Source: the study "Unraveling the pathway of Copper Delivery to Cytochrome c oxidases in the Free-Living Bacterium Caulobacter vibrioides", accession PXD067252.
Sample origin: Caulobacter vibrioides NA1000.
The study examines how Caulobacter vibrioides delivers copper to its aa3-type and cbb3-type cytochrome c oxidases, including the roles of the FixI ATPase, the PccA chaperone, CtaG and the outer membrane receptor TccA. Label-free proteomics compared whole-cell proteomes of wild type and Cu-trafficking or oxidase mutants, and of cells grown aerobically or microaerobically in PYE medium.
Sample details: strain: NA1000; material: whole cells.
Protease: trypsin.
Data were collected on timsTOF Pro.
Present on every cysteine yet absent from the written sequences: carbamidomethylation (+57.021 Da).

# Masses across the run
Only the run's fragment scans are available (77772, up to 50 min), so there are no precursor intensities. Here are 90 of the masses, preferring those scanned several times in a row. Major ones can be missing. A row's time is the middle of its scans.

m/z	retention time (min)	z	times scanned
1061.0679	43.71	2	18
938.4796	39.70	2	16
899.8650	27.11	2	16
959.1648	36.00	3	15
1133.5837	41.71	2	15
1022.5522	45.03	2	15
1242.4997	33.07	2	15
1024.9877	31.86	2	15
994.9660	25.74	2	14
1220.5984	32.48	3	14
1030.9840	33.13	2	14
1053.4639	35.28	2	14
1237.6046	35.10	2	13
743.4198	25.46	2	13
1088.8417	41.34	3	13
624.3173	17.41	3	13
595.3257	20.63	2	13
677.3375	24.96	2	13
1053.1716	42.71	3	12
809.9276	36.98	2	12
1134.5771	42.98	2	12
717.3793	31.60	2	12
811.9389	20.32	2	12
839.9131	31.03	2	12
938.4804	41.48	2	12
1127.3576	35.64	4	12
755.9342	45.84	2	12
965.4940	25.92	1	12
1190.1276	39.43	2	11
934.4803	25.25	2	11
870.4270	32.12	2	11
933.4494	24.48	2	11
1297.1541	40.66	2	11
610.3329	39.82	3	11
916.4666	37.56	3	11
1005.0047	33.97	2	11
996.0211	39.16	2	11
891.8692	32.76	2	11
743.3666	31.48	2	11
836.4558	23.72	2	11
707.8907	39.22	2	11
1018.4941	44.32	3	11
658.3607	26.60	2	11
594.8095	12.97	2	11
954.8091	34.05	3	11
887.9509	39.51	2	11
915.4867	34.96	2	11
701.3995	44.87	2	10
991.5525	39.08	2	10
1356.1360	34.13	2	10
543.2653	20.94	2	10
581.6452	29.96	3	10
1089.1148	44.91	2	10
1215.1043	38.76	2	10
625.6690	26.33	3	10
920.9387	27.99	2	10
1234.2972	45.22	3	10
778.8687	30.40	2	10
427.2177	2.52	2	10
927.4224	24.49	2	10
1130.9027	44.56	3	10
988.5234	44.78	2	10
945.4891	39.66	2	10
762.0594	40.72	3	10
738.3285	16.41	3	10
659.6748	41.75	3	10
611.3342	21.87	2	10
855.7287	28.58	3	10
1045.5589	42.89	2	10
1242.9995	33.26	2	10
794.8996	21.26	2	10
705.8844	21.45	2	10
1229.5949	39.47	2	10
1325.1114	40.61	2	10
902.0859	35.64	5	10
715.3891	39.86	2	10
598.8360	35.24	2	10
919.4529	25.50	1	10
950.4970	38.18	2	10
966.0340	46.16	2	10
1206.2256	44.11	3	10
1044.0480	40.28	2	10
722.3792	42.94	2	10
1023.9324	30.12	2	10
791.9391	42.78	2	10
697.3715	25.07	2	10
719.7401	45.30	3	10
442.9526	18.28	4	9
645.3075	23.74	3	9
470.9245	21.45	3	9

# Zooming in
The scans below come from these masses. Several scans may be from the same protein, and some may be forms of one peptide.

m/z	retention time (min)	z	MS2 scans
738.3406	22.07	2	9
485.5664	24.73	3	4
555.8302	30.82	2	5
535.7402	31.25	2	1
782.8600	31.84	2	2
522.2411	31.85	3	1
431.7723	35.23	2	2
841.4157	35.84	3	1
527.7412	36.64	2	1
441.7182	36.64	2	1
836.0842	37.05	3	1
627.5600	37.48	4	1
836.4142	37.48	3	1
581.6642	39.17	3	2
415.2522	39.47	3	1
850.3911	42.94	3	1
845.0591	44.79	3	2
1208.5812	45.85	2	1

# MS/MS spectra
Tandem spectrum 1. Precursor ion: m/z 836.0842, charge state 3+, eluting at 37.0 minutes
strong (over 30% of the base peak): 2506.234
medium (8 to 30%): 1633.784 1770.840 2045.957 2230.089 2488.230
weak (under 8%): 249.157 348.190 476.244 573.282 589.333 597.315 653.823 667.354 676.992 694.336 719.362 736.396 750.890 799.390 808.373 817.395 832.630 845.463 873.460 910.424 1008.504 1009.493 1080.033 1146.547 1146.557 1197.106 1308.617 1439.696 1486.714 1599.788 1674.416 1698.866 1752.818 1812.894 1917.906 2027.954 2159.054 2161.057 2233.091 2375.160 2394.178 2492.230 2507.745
Sequences that fit:
1. IYALQFHPEVYHTVNGPAMYR (confidence 99%)
Protein: GMP synthase [glutamine-hydrolyzing] (guaA, B8GVI7)
Labelled peaks:
ion	m/z
a2	249.157
b3	348.190
y10^2	573.282
b5	589.333
y6	694.336
b6	736.396
y7	808.373
y14^2	817.395
a7	845.463
b7	873.460
y9	1008.504
y18^2	1080.033
y11	1308.617
b13	1599.788
y14	1633.784
b14	1698.866
y15-H2O	1752.818
y15	1770.840
b15	1812.894
y16	1917.906
y17-H2O	2027.954
y17	2045.957
y18	2159.054
y19	2230.089
y20-H2O	2375.160
p	2506.234

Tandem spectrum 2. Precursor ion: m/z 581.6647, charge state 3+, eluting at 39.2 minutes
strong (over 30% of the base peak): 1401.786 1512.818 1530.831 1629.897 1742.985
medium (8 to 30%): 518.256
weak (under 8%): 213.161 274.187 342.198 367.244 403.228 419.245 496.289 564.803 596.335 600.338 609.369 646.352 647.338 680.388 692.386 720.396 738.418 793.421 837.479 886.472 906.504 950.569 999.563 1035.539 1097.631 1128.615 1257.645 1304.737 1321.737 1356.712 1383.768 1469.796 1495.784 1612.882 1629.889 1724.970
Sequences that fit:
1. LVEPLRELFKDEVR (confidence 99%)
Protein: GMP synthase [glutamine-hydrolyzing] (guaA, B8GVI7)
Labelled peaks:
ion	m/z
b2	213.161
y2	274.187
b3	342.198
int(PLR)	367.244
y3	403.228
b7^2	419.245
int(EPLR)	496.289
y4	518.256
y9^2	596.335
int(PLREL)	609.369
y5	646.352
y11-H2O^2	692.386
y6	793.421
b7	837.479
y7	906.504
b8	950.569
y8	1035.539
b9	1097.631
y10	1304.737
y11-H2O	1383.768
y11	1401.786
b12	1469.796
y12-H2O	1512.818
y12	1530.831
y13-NH3	1612.882
y13	1629.897
p	1742.985

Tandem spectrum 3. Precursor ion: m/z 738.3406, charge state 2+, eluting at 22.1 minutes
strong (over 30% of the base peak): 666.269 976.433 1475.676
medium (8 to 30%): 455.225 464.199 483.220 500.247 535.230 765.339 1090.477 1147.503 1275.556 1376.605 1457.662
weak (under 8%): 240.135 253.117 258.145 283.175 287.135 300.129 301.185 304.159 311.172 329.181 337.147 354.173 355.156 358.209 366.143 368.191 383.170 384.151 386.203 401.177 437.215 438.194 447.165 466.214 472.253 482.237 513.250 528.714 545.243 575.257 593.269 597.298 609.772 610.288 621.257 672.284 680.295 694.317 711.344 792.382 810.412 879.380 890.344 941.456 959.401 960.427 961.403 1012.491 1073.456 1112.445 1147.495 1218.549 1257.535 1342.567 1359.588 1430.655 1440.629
Sequences that fit:
1. VTGAGNPNVMACER (confidence 99%)
Protein: 2-dehydro-3-deoxyphosphooctonate aldolase (kdsA, B8H5A9)
Labelled peaks:
ion	m/z
b3-H2O	240.135
b3	258.145
y2-NH3	287.135
int(GAGN)	300.129
a4	301.185
y2	304.159
b4-H2O	311.172
b4	329.181
a5	358.209
b5-H2O	368.191
int(GNPN)	383.170
b5	386.203
y3-NH3	447.165
a6	472.253
b6-H2O	482.237
b6-NH3	483.220
b6	500.247
int(PNVMA)	513.250
y4	535.230
b7	597.298
y11^2	609.772
y5	666.269
y13-NH3^2	680.295
b8-NH3	694.317
b8	711.344
y6	765.339
b9	810.412
y7	879.380
b10	941.456
y8-NH3	959.401
y8	976.433
b11	1012.491
y9-NH3	1073.456
y9	1090.477
y10	1147.495
y12-H2O	1257.535
y12	1275.556
y13-NH3	1359.588
y13	1376.605
p	1475.676

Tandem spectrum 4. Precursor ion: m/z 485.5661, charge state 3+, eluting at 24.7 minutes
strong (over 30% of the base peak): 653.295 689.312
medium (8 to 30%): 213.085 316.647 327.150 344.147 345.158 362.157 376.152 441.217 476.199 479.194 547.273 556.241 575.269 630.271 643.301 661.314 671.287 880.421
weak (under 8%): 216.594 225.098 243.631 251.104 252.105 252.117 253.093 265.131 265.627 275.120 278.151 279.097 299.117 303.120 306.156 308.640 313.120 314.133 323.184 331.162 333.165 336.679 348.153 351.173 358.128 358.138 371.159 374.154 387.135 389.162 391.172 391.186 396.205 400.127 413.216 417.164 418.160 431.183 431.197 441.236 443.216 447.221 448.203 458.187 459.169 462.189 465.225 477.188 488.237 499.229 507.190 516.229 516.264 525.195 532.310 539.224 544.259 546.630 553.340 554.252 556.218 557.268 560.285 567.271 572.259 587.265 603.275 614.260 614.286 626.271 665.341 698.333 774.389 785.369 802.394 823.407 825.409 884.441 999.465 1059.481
Sequences that fit:
1. SHHNVGGLPDYMK (confidence 99%)
Protein: GMP synthase [glutamine-hydrolyzing] (guaA, B8GVI7)
Labelled peaks:
ion	m/z
int(PD)	213.085
b2	225.098
int(DY-CO)	251.104
y2	278.151
int(DY)	279.097
b6^2	316.647
y5^2	327.150
b3-H2O	344.147
b7^2	345.158
b3	362.157
int(PDY)	376.152
y3	441.217
a4	448.203
b4-H2O	458.187
b4-NH3	459.169
b4	476.199
int(HHNV)	488.237
b10-NH3^2	499.229
int(PDYM)	507.190
y4-NH3	539.224
y10^2	547.273
y4	556.241
b5	575.269
b6-H2O	614.286
y5	653.295
a7	661.314
b7	689.312
b8-NH3	785.369
b8	802.394
y7	823.407
y8	880.421

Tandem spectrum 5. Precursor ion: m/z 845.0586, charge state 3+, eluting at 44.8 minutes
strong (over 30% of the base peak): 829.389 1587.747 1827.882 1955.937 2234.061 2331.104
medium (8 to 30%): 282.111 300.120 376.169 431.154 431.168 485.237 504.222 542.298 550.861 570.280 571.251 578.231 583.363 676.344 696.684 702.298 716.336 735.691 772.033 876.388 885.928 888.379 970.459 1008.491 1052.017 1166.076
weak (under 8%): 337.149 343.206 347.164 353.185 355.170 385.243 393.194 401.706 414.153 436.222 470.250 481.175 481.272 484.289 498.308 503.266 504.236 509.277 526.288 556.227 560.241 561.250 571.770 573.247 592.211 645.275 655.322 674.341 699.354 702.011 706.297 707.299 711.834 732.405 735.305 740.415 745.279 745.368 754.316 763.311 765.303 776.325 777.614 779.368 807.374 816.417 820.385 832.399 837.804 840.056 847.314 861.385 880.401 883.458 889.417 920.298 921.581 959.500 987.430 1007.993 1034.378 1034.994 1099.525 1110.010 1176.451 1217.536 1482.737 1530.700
Sequences that fit:
1. DSPMFQGLAGVGGVETVWMSHGDR (confidence 99%)
Protein: GMP synthase [glutamine-hydrolyzing] (guaA, B8GVI7)
Labelled peaks:
ion	m/z
b3-H2O	282.111
b3	300.120
y3	347.164
int(PMF)	376.169
b4	431.154
int(PMFQG)	561.250
y5	571.251
b5	578.231
y6	702.298
b6	706.297
b7	763.311
y16-H2O^2	820.385
y16^2	829.389
b8	876.388
y17^2	885.928
y7	888.379
y8	987.430
y20^2	1052.017
y22^2	1166.076
y10	1217.536
y18	1827.882
y19	1955.937
y21	2234.061
y22	2331.104

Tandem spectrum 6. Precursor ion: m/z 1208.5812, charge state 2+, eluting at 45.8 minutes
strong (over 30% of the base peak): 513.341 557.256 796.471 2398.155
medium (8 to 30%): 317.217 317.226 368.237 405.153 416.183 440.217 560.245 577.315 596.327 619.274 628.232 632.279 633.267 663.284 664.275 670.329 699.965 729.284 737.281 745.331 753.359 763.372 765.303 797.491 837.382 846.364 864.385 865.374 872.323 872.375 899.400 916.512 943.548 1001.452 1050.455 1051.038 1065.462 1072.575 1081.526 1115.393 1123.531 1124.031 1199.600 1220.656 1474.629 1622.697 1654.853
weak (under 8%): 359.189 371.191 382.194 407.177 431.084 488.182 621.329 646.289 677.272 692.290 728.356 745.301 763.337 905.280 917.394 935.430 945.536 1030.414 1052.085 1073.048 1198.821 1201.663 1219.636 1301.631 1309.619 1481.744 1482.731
Sequences that fit:
1. AVTSTDGMTADFFEFPWPVLGK (confidence 99%)
Protein: GMP synthase [glutamine-hydrolyzing] (guaA, B8GVI7)
Labelled peaks:
ion	m/z
y3	317.217
b4	359.189
y5	513.341
b6-H2O	557.256
b7	632.279
b8-H2O	745.331
b8	763.337
y7	796.471
b9-H2O	846.364
b9	864.385
b10-H2O	917.394
b10	935.430
y8	943.548
b11	1050.455
y9	1072.575
y20^2	1123.531
y20^2+i	1124.031
y10-H2O	1201.663
y10	1219.636
y12	1481.744

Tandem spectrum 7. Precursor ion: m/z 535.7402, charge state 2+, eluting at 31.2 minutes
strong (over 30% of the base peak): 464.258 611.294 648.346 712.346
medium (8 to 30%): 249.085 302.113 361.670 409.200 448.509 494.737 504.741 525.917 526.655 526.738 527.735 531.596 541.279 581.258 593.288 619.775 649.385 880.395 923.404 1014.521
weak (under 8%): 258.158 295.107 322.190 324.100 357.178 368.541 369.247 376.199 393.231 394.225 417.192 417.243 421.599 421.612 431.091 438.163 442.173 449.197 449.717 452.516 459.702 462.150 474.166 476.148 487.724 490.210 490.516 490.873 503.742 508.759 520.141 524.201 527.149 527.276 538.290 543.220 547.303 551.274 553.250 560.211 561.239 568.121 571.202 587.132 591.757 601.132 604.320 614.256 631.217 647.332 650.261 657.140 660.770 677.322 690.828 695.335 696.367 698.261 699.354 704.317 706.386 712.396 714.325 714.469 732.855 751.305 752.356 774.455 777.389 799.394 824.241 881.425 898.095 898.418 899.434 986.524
Sequences that fit:
1. GDWTM[Oxidation]AAFR (confidence 99%)
Protein: GMP synthase [glutamine-hydrolyzing] (guaA, B8GVI7)
Labelled peaks:
ion	m/z
y2	322.190
y3-NH3	376.199
y3	393.231
b4-H2O	442.173
y7^2	449.717
y4	464.258
p-CH4SO^2	503.742
p-H2O^2	526.738
b5-CH4SO	543.220
y5-CH4SO	547.303
y5	611.294
b6-CH4SO	614.256
y6-CH4SO	648.346
y6	712.346
y7	898.418

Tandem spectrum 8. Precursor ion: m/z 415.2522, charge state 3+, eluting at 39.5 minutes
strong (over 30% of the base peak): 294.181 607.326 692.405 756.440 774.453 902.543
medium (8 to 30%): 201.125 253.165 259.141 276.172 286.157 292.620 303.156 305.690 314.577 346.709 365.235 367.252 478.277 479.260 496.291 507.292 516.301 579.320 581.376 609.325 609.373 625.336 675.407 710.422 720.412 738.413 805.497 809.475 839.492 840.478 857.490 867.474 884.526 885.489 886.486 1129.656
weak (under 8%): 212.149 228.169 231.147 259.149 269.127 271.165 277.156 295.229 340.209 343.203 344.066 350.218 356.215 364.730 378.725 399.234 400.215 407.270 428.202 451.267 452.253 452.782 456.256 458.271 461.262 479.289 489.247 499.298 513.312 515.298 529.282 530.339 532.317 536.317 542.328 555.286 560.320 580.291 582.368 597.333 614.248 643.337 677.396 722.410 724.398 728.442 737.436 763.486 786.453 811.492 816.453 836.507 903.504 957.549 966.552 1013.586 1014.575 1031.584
Compared with scan 2, this peptide measures about 499.24 Da lighter. Shifted by that mass, divided by the ion's charge: scan 2's y6 to 294.181 (y2 here), y7 to 407.270 (y3 here), y9^2 to 346.709 (y5^2 here), y10 to 805.497 (y6 here), y11 to 902.543 (y7 here).
Sequences that fit:
1. LVEPLRELFK (confidence 99%)
Protein: GMP synthase [glutamine-hydrolyzing] (guaA, B8GVI7)
Labelled peaks:
ion	m/z
y2-H2O	276.172
y2-NH3	277.156
y2	294.181
y5^2	346.709
int(LRE)	399.234
y3	407.270
int(EPLR)	496.291
y8-H2O^2	507.292
y8^2	516.301
y4	536.317
int(PLREL)	609.373
y5	692.405
int(PLRELF)	756.440
y6	805.497
y7-H2O	884.526
y7	902.543
y8-H2O	1013.586
y8-NH3	1014.575
y8	1031.584

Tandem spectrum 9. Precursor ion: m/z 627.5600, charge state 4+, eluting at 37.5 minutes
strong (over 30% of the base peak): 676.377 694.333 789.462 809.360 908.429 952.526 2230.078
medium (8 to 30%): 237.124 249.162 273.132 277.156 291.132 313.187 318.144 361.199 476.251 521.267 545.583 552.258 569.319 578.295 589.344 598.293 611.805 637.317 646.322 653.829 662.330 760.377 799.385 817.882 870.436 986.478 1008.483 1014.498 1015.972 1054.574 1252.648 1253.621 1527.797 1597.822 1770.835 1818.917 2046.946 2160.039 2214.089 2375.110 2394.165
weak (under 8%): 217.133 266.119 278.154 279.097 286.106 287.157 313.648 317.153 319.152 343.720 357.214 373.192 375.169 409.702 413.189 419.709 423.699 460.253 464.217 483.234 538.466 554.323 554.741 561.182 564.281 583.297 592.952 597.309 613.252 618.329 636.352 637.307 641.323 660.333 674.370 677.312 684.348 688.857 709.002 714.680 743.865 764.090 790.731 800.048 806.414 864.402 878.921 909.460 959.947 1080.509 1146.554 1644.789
Compared with scan 1, this peptide measures about 0.98 Da heavier. The peaks in common include scan 1's b5 and y6. Shifted by that mass, divided by the ion's charge: that scan's y7 to 809.360, y14^2 to 817.882, y17 to 2046.946, y18 to 2160.039, y18^2 to 1080.509.
Sequences that fit:
1. IYALQFHPEVYHTVN[Deamidated]GPAMYR (confidence 99%)
Protein: GMP synthase [glutamine-hydrolyzing] (guaA, B8GVI7)
Labelled peaks:
ion	m/z
a2	249.162
b2	277.156
int(ALQ)	313.187
int(ALQF)	460.253
int(YALQ)	476.251
y14^3	545.583
b5	589.344
y5	637.317
y6-NH3	677.312
y6	694.333
y7	809.360
y14^2	817.882
y8	908.429
y16^2	959.947
y18^2	1080.509
y10	1146.554
y17	2046.946
y18	2160.039
y20	2394.165

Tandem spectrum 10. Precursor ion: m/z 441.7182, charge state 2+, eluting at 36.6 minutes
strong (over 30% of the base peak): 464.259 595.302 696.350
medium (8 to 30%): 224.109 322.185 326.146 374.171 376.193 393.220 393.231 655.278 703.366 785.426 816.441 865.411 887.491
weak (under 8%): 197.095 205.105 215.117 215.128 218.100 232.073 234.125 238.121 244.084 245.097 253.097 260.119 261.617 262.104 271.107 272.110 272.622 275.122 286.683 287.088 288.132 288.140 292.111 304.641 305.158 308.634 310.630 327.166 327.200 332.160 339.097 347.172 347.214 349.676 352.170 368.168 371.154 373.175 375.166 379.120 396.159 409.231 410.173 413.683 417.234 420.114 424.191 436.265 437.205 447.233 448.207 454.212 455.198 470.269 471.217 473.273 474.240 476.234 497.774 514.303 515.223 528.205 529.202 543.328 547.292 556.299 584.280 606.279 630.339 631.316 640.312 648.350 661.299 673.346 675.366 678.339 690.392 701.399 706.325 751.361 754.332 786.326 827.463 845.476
Against scan 7, the neutral mass is about 188.04 Da lighter. Recurring here: scan 7's y2, y3 and y4.
Sequences that fit:
1. WTMAAFR (confidence 99%)
Protein: GMP synthase [glutamine-hydrolyzing] (guaA, B8GVI7)
Labelled peaks:
ion	m/z
b2	288.132
y2-NH3	305.158
y2	322.185
int(TMAA)	375.166
y3-NH3	376.193
y3	393.220
y4-NH3	447.233
y4	464.259
y5	595.302
y6-H2O	678.339
y6	696.350

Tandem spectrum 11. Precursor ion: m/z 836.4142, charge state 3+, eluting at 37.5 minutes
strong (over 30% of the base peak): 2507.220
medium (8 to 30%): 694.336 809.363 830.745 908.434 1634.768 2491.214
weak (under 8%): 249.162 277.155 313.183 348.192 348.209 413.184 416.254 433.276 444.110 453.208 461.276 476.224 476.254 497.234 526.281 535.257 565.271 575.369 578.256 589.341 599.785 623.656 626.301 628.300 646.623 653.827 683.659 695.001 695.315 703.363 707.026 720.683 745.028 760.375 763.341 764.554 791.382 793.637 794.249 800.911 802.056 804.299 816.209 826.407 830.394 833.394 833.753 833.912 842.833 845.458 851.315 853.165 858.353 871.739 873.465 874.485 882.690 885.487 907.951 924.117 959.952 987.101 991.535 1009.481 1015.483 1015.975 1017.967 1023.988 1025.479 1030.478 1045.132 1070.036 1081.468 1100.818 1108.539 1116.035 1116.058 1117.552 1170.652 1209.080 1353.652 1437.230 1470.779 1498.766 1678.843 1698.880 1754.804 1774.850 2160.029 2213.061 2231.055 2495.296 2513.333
Same neutral mass as scan 9, in a different charge state and at about the same time. Shared peaks include that scan's b2, b5, y6, y7, y8, y16^2 and y18.
Sequences that fit:
1. IYALQFHPEVYHTVN[Deamidated]GPAMYR (confidence 90%)
Protein: GMP synthase [glutamine-hydrolyzing] (guaA, B8GVI7)
Labelled peaks:
ion	m/z
a2	249.162
b2	277.155
b3	348.192
int(HTVN[Deamidated])	453.208
b4	461.276
int(YALQ)	476.254
int(LQFH)	526.281
b5	589.341
y6	694.336
y18^3	720.683
y7	809.363
p-NH3^3	830.745
b7	873.465
y8	908.434
y16^2	959.952
y9	1009.481
y17^2	1023.988
y19^2	1116.035
b12	1498.766
y14	1634.768
b14	1698.880
y15-NH3	1754.804
y18	2160.029
y19-H2O	2213.061
y19	2231.055
p	2507.220

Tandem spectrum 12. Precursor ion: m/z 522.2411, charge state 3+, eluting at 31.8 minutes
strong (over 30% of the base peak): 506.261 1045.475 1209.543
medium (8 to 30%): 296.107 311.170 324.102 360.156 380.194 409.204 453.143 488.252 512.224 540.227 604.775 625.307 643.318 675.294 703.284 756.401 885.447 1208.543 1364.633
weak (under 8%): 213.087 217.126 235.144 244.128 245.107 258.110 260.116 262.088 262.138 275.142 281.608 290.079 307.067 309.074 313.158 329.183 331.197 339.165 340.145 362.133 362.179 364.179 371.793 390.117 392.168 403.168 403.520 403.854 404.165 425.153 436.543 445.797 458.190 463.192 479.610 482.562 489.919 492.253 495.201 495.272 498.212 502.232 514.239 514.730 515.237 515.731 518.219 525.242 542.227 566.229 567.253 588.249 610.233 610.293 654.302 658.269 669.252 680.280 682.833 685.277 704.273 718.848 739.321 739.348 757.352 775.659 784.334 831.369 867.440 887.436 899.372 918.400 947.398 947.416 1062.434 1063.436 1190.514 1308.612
Sequences that fit:
1. EAGVYCEIHPFDK (confidence 99%)
Protein: GMP synthase [glutamine-hydrolyzing] (guaA, B8GVI7)
Labelled peaks:
ion	m/z
y2-H2O	244.128
b3	258.110
int(CE-CO)	262.088
y2	262.138
int(CE)	290.079
int(YC-CO)	296.107
y5-H2O^2	313.158
int(YC)	324.102
b4-H2O	339.165
int(PFD)	360.156
int(EIH-H2O)	362.179
int(EIH)	380.194
int(CEI)	403.168
y3	409.204
y10^3	436.543
int(YCE)	453.143
y4-H2O	488.252
int(IHPF)	495.272
b5-H2O	502.232
y4	506.261
y8-H2O^2	514.239
y8-NH3^2	514.730
int(CEIH)	540.227
int(YCEI)	566.229
y9^2	604.775
y5-H2O	625.307
y5	643.318
y10^2	654.302
b6	680.280
y6	756.401
y7-H2O	867.440
y7	885.447
y8	1045.475
y9-H2O	1190.514
y9	1208.543
y11	1364.633

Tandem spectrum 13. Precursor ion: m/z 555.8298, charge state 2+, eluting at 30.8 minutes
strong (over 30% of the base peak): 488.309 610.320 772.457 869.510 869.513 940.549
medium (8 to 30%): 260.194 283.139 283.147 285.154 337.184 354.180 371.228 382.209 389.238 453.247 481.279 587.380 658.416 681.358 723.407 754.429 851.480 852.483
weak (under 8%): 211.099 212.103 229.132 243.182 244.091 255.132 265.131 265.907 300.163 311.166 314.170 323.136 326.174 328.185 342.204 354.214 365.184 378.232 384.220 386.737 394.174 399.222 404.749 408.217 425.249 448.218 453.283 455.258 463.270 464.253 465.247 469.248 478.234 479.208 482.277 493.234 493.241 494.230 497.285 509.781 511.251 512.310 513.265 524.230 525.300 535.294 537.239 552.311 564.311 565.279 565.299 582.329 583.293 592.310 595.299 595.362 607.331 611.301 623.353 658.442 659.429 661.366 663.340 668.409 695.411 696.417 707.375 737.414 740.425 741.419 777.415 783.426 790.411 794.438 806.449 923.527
Sequences that fit:
1. AVAPNAVVEIK (confidence 99%)
Protein: 2-dehydro-3-deoxyphosphooctonate aldolase (kdsA, B8H5A9)
Labelled peaks:
ion	m/z
int(PN)	212.103
int(APN)	283.139
int(VVE)	328.185
int(VEI)	342.204
int(APNA)	354.180
y3-H2O	371.228
int(VAPN)	382.209
y7^2	386.737
y3	389.238
int(AVVE)	399.222
a5	425.249
b5	453.247
int(PNAVV)	481.279
y4	488.309
y5	587.380
a7	595.362
int(PNAVVE)	610.320
b7	623.353
y6	658.416
y7	772.457
y8-NH3	852.483
y8	869.510
y9-NH3	923.527
y9	940.549

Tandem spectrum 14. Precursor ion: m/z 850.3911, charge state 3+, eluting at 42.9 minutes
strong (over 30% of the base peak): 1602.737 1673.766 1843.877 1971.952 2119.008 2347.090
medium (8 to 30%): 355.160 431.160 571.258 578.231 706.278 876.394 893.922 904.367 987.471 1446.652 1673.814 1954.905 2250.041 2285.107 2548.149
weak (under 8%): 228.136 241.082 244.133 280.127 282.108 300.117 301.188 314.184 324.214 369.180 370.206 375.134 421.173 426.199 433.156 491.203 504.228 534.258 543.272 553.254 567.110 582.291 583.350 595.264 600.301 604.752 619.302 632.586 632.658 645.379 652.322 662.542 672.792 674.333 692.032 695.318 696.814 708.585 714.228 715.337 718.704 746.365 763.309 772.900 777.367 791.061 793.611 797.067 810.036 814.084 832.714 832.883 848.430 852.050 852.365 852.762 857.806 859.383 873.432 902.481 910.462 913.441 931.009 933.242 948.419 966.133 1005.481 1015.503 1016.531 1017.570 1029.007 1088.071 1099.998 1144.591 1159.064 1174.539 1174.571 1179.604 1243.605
Relative to scan 5, this peptide measures about 16.00 Da heavier. Shared peaks include that scan's b3, b4, b5, b7, b8 and y5. Shifted by that mass, divided by the ion's charge: that scan's y7 to 904.367, y17^2 to 893.922, y18 to 1843.877, y19 to 1971.952, y21 to 2250.041.
Sequences that fit:
1. DSPMFQGLAGVGGVETVWM[Oxidation]SHGDR (confidence 99%)
Protein: GMP synthase [glutamine-hydrolyzing] (guaA, B8GVI7)
Labelled peaks:
ion	m/z
int(AGV)	228.136
b3-H2O	282.108
b3	300.117
int(QGLA)	370.206
b4	431.160
int(PMFQ)	504.228
y5-H2O	553.254
y5	571.258
b5	578.231
int(PMFQGL)	674.333
y12^2	695.318
b6	706.278
b7	763.309
b8	876.394
y17^2	893.922
y7	904.367
y18-H2O^2	913.441
y13	1446.652
y15	1602.737
y16	1673.766
y18	1843.877
y19-NH3	1954.905
y19	1971.952
y20	2119.008
y21	2250.041
y22	2347.090

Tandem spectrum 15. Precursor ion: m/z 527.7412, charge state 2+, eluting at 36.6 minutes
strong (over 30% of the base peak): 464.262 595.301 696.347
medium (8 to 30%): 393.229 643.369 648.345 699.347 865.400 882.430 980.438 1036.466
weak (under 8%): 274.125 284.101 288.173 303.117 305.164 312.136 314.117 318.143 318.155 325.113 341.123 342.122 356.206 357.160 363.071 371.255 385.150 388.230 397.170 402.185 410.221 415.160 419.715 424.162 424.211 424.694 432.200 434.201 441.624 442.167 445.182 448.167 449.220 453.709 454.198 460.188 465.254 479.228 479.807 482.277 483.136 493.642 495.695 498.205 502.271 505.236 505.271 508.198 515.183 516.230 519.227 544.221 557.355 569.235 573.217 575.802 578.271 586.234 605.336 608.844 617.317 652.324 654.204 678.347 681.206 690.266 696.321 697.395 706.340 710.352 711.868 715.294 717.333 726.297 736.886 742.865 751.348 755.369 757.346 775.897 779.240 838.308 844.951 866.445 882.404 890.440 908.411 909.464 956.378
Against scan 7, this peptide measures about 16.00 Da lighter. Recurring here: that scan's y3 and y4. Shifted by that mass: scan 7's y5 to 595.301, y6 to 696.347, y7 to 882.430.
Sequences that fit:
1. GDWTMAAFR (confidence 99%)
Protein: GMP synthase [glutamine-hydrolyzing] (guaA, B8GVI7)
Labelled peaks:
ion	m/z
int(MAA)	274.125
y2-NH3	305.164
b3-H2O	341.123
y3	393.229
b4-H2O	442.167
b4	460.188
y4	464.262
p-NH3^2	519.227
b5-H2O	573.217
y5-NH3	578.271
y5	595.301
y6-H2O	678.347
y6	696.347
b7-H2O	715.294
y7-NH3	865.400
y7	882.430
y8-NH3	980.438

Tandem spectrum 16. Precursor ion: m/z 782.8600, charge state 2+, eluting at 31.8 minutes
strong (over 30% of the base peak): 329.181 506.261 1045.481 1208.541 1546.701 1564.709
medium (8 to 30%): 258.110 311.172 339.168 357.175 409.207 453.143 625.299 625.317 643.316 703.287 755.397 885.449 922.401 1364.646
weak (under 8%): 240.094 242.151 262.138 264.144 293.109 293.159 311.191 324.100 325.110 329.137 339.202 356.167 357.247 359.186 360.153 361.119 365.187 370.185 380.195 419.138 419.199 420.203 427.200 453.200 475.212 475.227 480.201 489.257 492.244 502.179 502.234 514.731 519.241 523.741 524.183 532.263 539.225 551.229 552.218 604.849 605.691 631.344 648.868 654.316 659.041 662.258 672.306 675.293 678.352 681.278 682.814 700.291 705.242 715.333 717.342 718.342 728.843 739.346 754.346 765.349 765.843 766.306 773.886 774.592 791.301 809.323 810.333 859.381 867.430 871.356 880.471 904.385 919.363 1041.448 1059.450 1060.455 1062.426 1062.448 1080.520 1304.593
Same neutral mass as scan 12, at another charge and at about the same time. Recurring here: that scan's y3, y4, y5, y7, y8, y9, y10^2 and y11.
Sequences that fit:
1. EAGVYCEIHPFDK (confidence 99%)
Protein: GMP synthase [glutamine-hydrolyzing] (guaA, B8GVI7)
Labelled peaks:
ion	m/z
b3-H2O	240.094
b3	258.110
y2	262.138
int(YC)	324.100
a4	329.181
b4-H2O	339.168
b4	357.175
int(PFD)	360.153
int(EIH)	380.195
y3	409.207
int(YCE)	453.143
b5-H2O	502.234
y4	506.261
y8-NH3^2	514.731
y5-H2O	625.317
y5	643.316
y10^2	654.316
b6-H2O	662.258
y11^2	682.814
y12^2	718.342
b7-H2O	791.301
b7	809.323
y7-H2O	867.430
y7	885.449
b8-H2O	904.385
b8	922.401
b9-H2O	1041.448
y8	1045.481
b9	1059.450
b9+i	1060.455
y9	1208.541
y11	1364.646
p	1564.709

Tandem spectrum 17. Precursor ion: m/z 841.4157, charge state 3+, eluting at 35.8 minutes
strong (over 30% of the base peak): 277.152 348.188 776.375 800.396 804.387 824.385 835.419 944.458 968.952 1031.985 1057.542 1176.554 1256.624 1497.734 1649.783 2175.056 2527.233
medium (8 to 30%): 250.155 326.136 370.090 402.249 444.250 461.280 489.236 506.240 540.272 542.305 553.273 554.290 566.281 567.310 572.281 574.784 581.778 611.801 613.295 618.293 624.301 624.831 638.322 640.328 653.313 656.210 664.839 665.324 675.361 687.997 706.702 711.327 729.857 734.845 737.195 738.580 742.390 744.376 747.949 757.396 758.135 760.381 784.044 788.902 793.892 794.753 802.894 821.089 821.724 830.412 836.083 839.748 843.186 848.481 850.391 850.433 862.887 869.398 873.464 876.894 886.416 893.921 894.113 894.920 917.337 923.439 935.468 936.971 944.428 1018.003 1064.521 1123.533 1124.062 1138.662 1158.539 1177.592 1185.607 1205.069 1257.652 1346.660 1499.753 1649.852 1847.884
Compared with scan 1, this peptide measures about 15.99 Da heavier. Recurring here: that scan's b3 and b7. Shifted by that mass: that scan's y7 to 824.385, y14 to 1649.783, y18 to 2175.056.
Sequences that fit:
1. IYALQFHPEVYHTVNGPAM[Oxidation]YR (confidence 90%)
Protein: GMP synthase [glutamine-hydrolyzing] (guaA, B8GVI7)
Labelled peaks:
ion	m/z
b2	277.152
b3	348.188
b4	461.280
int(PEVY)	489.236
y10-H2O^2	572.281
y5	653.313
b13^2	800.396
y7	824.385
p-H2O^3	835.419
b7	873.464
y15^2	893.921
y8	923.439
b16^2	935.468
y19^2	1123.533
y20^2	1205.069
y14	1649.783
y18	2175.056

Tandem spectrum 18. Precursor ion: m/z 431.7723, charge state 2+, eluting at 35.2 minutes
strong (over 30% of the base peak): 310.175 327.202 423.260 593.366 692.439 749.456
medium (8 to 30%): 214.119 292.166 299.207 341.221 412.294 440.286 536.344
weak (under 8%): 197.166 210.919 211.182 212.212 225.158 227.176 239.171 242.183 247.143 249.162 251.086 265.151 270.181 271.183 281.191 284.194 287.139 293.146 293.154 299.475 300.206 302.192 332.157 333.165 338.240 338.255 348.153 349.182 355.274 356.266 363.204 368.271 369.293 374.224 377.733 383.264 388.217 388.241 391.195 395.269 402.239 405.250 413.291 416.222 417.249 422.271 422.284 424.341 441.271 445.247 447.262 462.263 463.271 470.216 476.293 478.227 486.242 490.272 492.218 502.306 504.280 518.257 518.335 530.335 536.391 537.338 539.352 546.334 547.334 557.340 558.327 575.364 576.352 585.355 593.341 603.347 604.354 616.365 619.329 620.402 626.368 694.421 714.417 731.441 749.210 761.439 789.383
Sequences that fit:
1. LGVGLIYK (confidence 99%)
Protein: 2-dehydro-3-deoxyphosphooctonate aldolase (kdsA, B8H5A9)
Labelled peaks:
ion	m/z
int(GVG)	214.119
int(LI)	227.176
a3	242.183
b3	270.181
int(GLI)	284.194
y2-H2O	292.166
y2-NH3	293.146
a4	299.207
y2	310.175
b4	327.202
int(VGLI)	383.264
y3-H2O	405.250
a5	412.294
b5-H2O	422.271
y3	423.260
b5	440.286
int(GLIY)	447.262
y4-H2O	518.335
y4	536.344
y5	593.366
y6	692.439
y7	749.456

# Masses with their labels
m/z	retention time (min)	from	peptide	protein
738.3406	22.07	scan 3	VTGAGNPNVMACER	kdsA
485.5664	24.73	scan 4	SHHNVGGLPDYMK	guaA
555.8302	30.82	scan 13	AVAPNAVVEIK	kdsA
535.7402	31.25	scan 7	GDWTM[Oxidation]AAFR	guaA
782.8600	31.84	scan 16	EAGVYCEIHPFDK	guaA
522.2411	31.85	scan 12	EAGVYCEIHPFDK	guaA
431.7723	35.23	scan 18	LGVGLIYK	kdsA
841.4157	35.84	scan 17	IYALQFHPEVYHTVNGPAM[Oxidation]YR	guaA
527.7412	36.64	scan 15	GDWTMAAFR	guaA
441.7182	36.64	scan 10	WTMAAFR	guaA
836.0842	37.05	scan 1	IYALQFHPEVYHTVNGPAMYR	guaA
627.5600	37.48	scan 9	IYALQFHPEVYHTVN[Deamidated]GPAMYR	guaA
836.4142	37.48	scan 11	IYALQFHPEVYHTVN[Deamidated]GPAMYR	guaA
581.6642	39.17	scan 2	LVEPLRELFKDEVR	guaA
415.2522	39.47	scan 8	LVEPLRELFK	guaA
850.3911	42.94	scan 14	DSPMFQGLAGVGGVETVWM[Oxidation]SHGDR	guaA
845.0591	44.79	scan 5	DSPMFQGLAGVGGVETVWMSHGDR	guaA
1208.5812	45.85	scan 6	AVTSTDGMTADFFEFPWPVLGK	guaA

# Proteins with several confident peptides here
- Scans 1, 2, 4, 5, 6, 7, 8, 9, 10, 11, 12, 14, 15, 16 and 17: 9 peptides of GMP synthase [glutamine-hydrolyzing] (guaA, B8GVI7). These scans cover residues 29-41, 118-141, 170-190, 201-209, 352-364, 367-380 and 469-490 of its 520 residues.
- Scans 3, 13 and 18: 3 peptides of 2-dehydro-3-deoxyphosphooctonate aldolase (kdsA, B8H5A9). These scans cover residues 6-16, 60-67 and 167-180 of its 287 residues.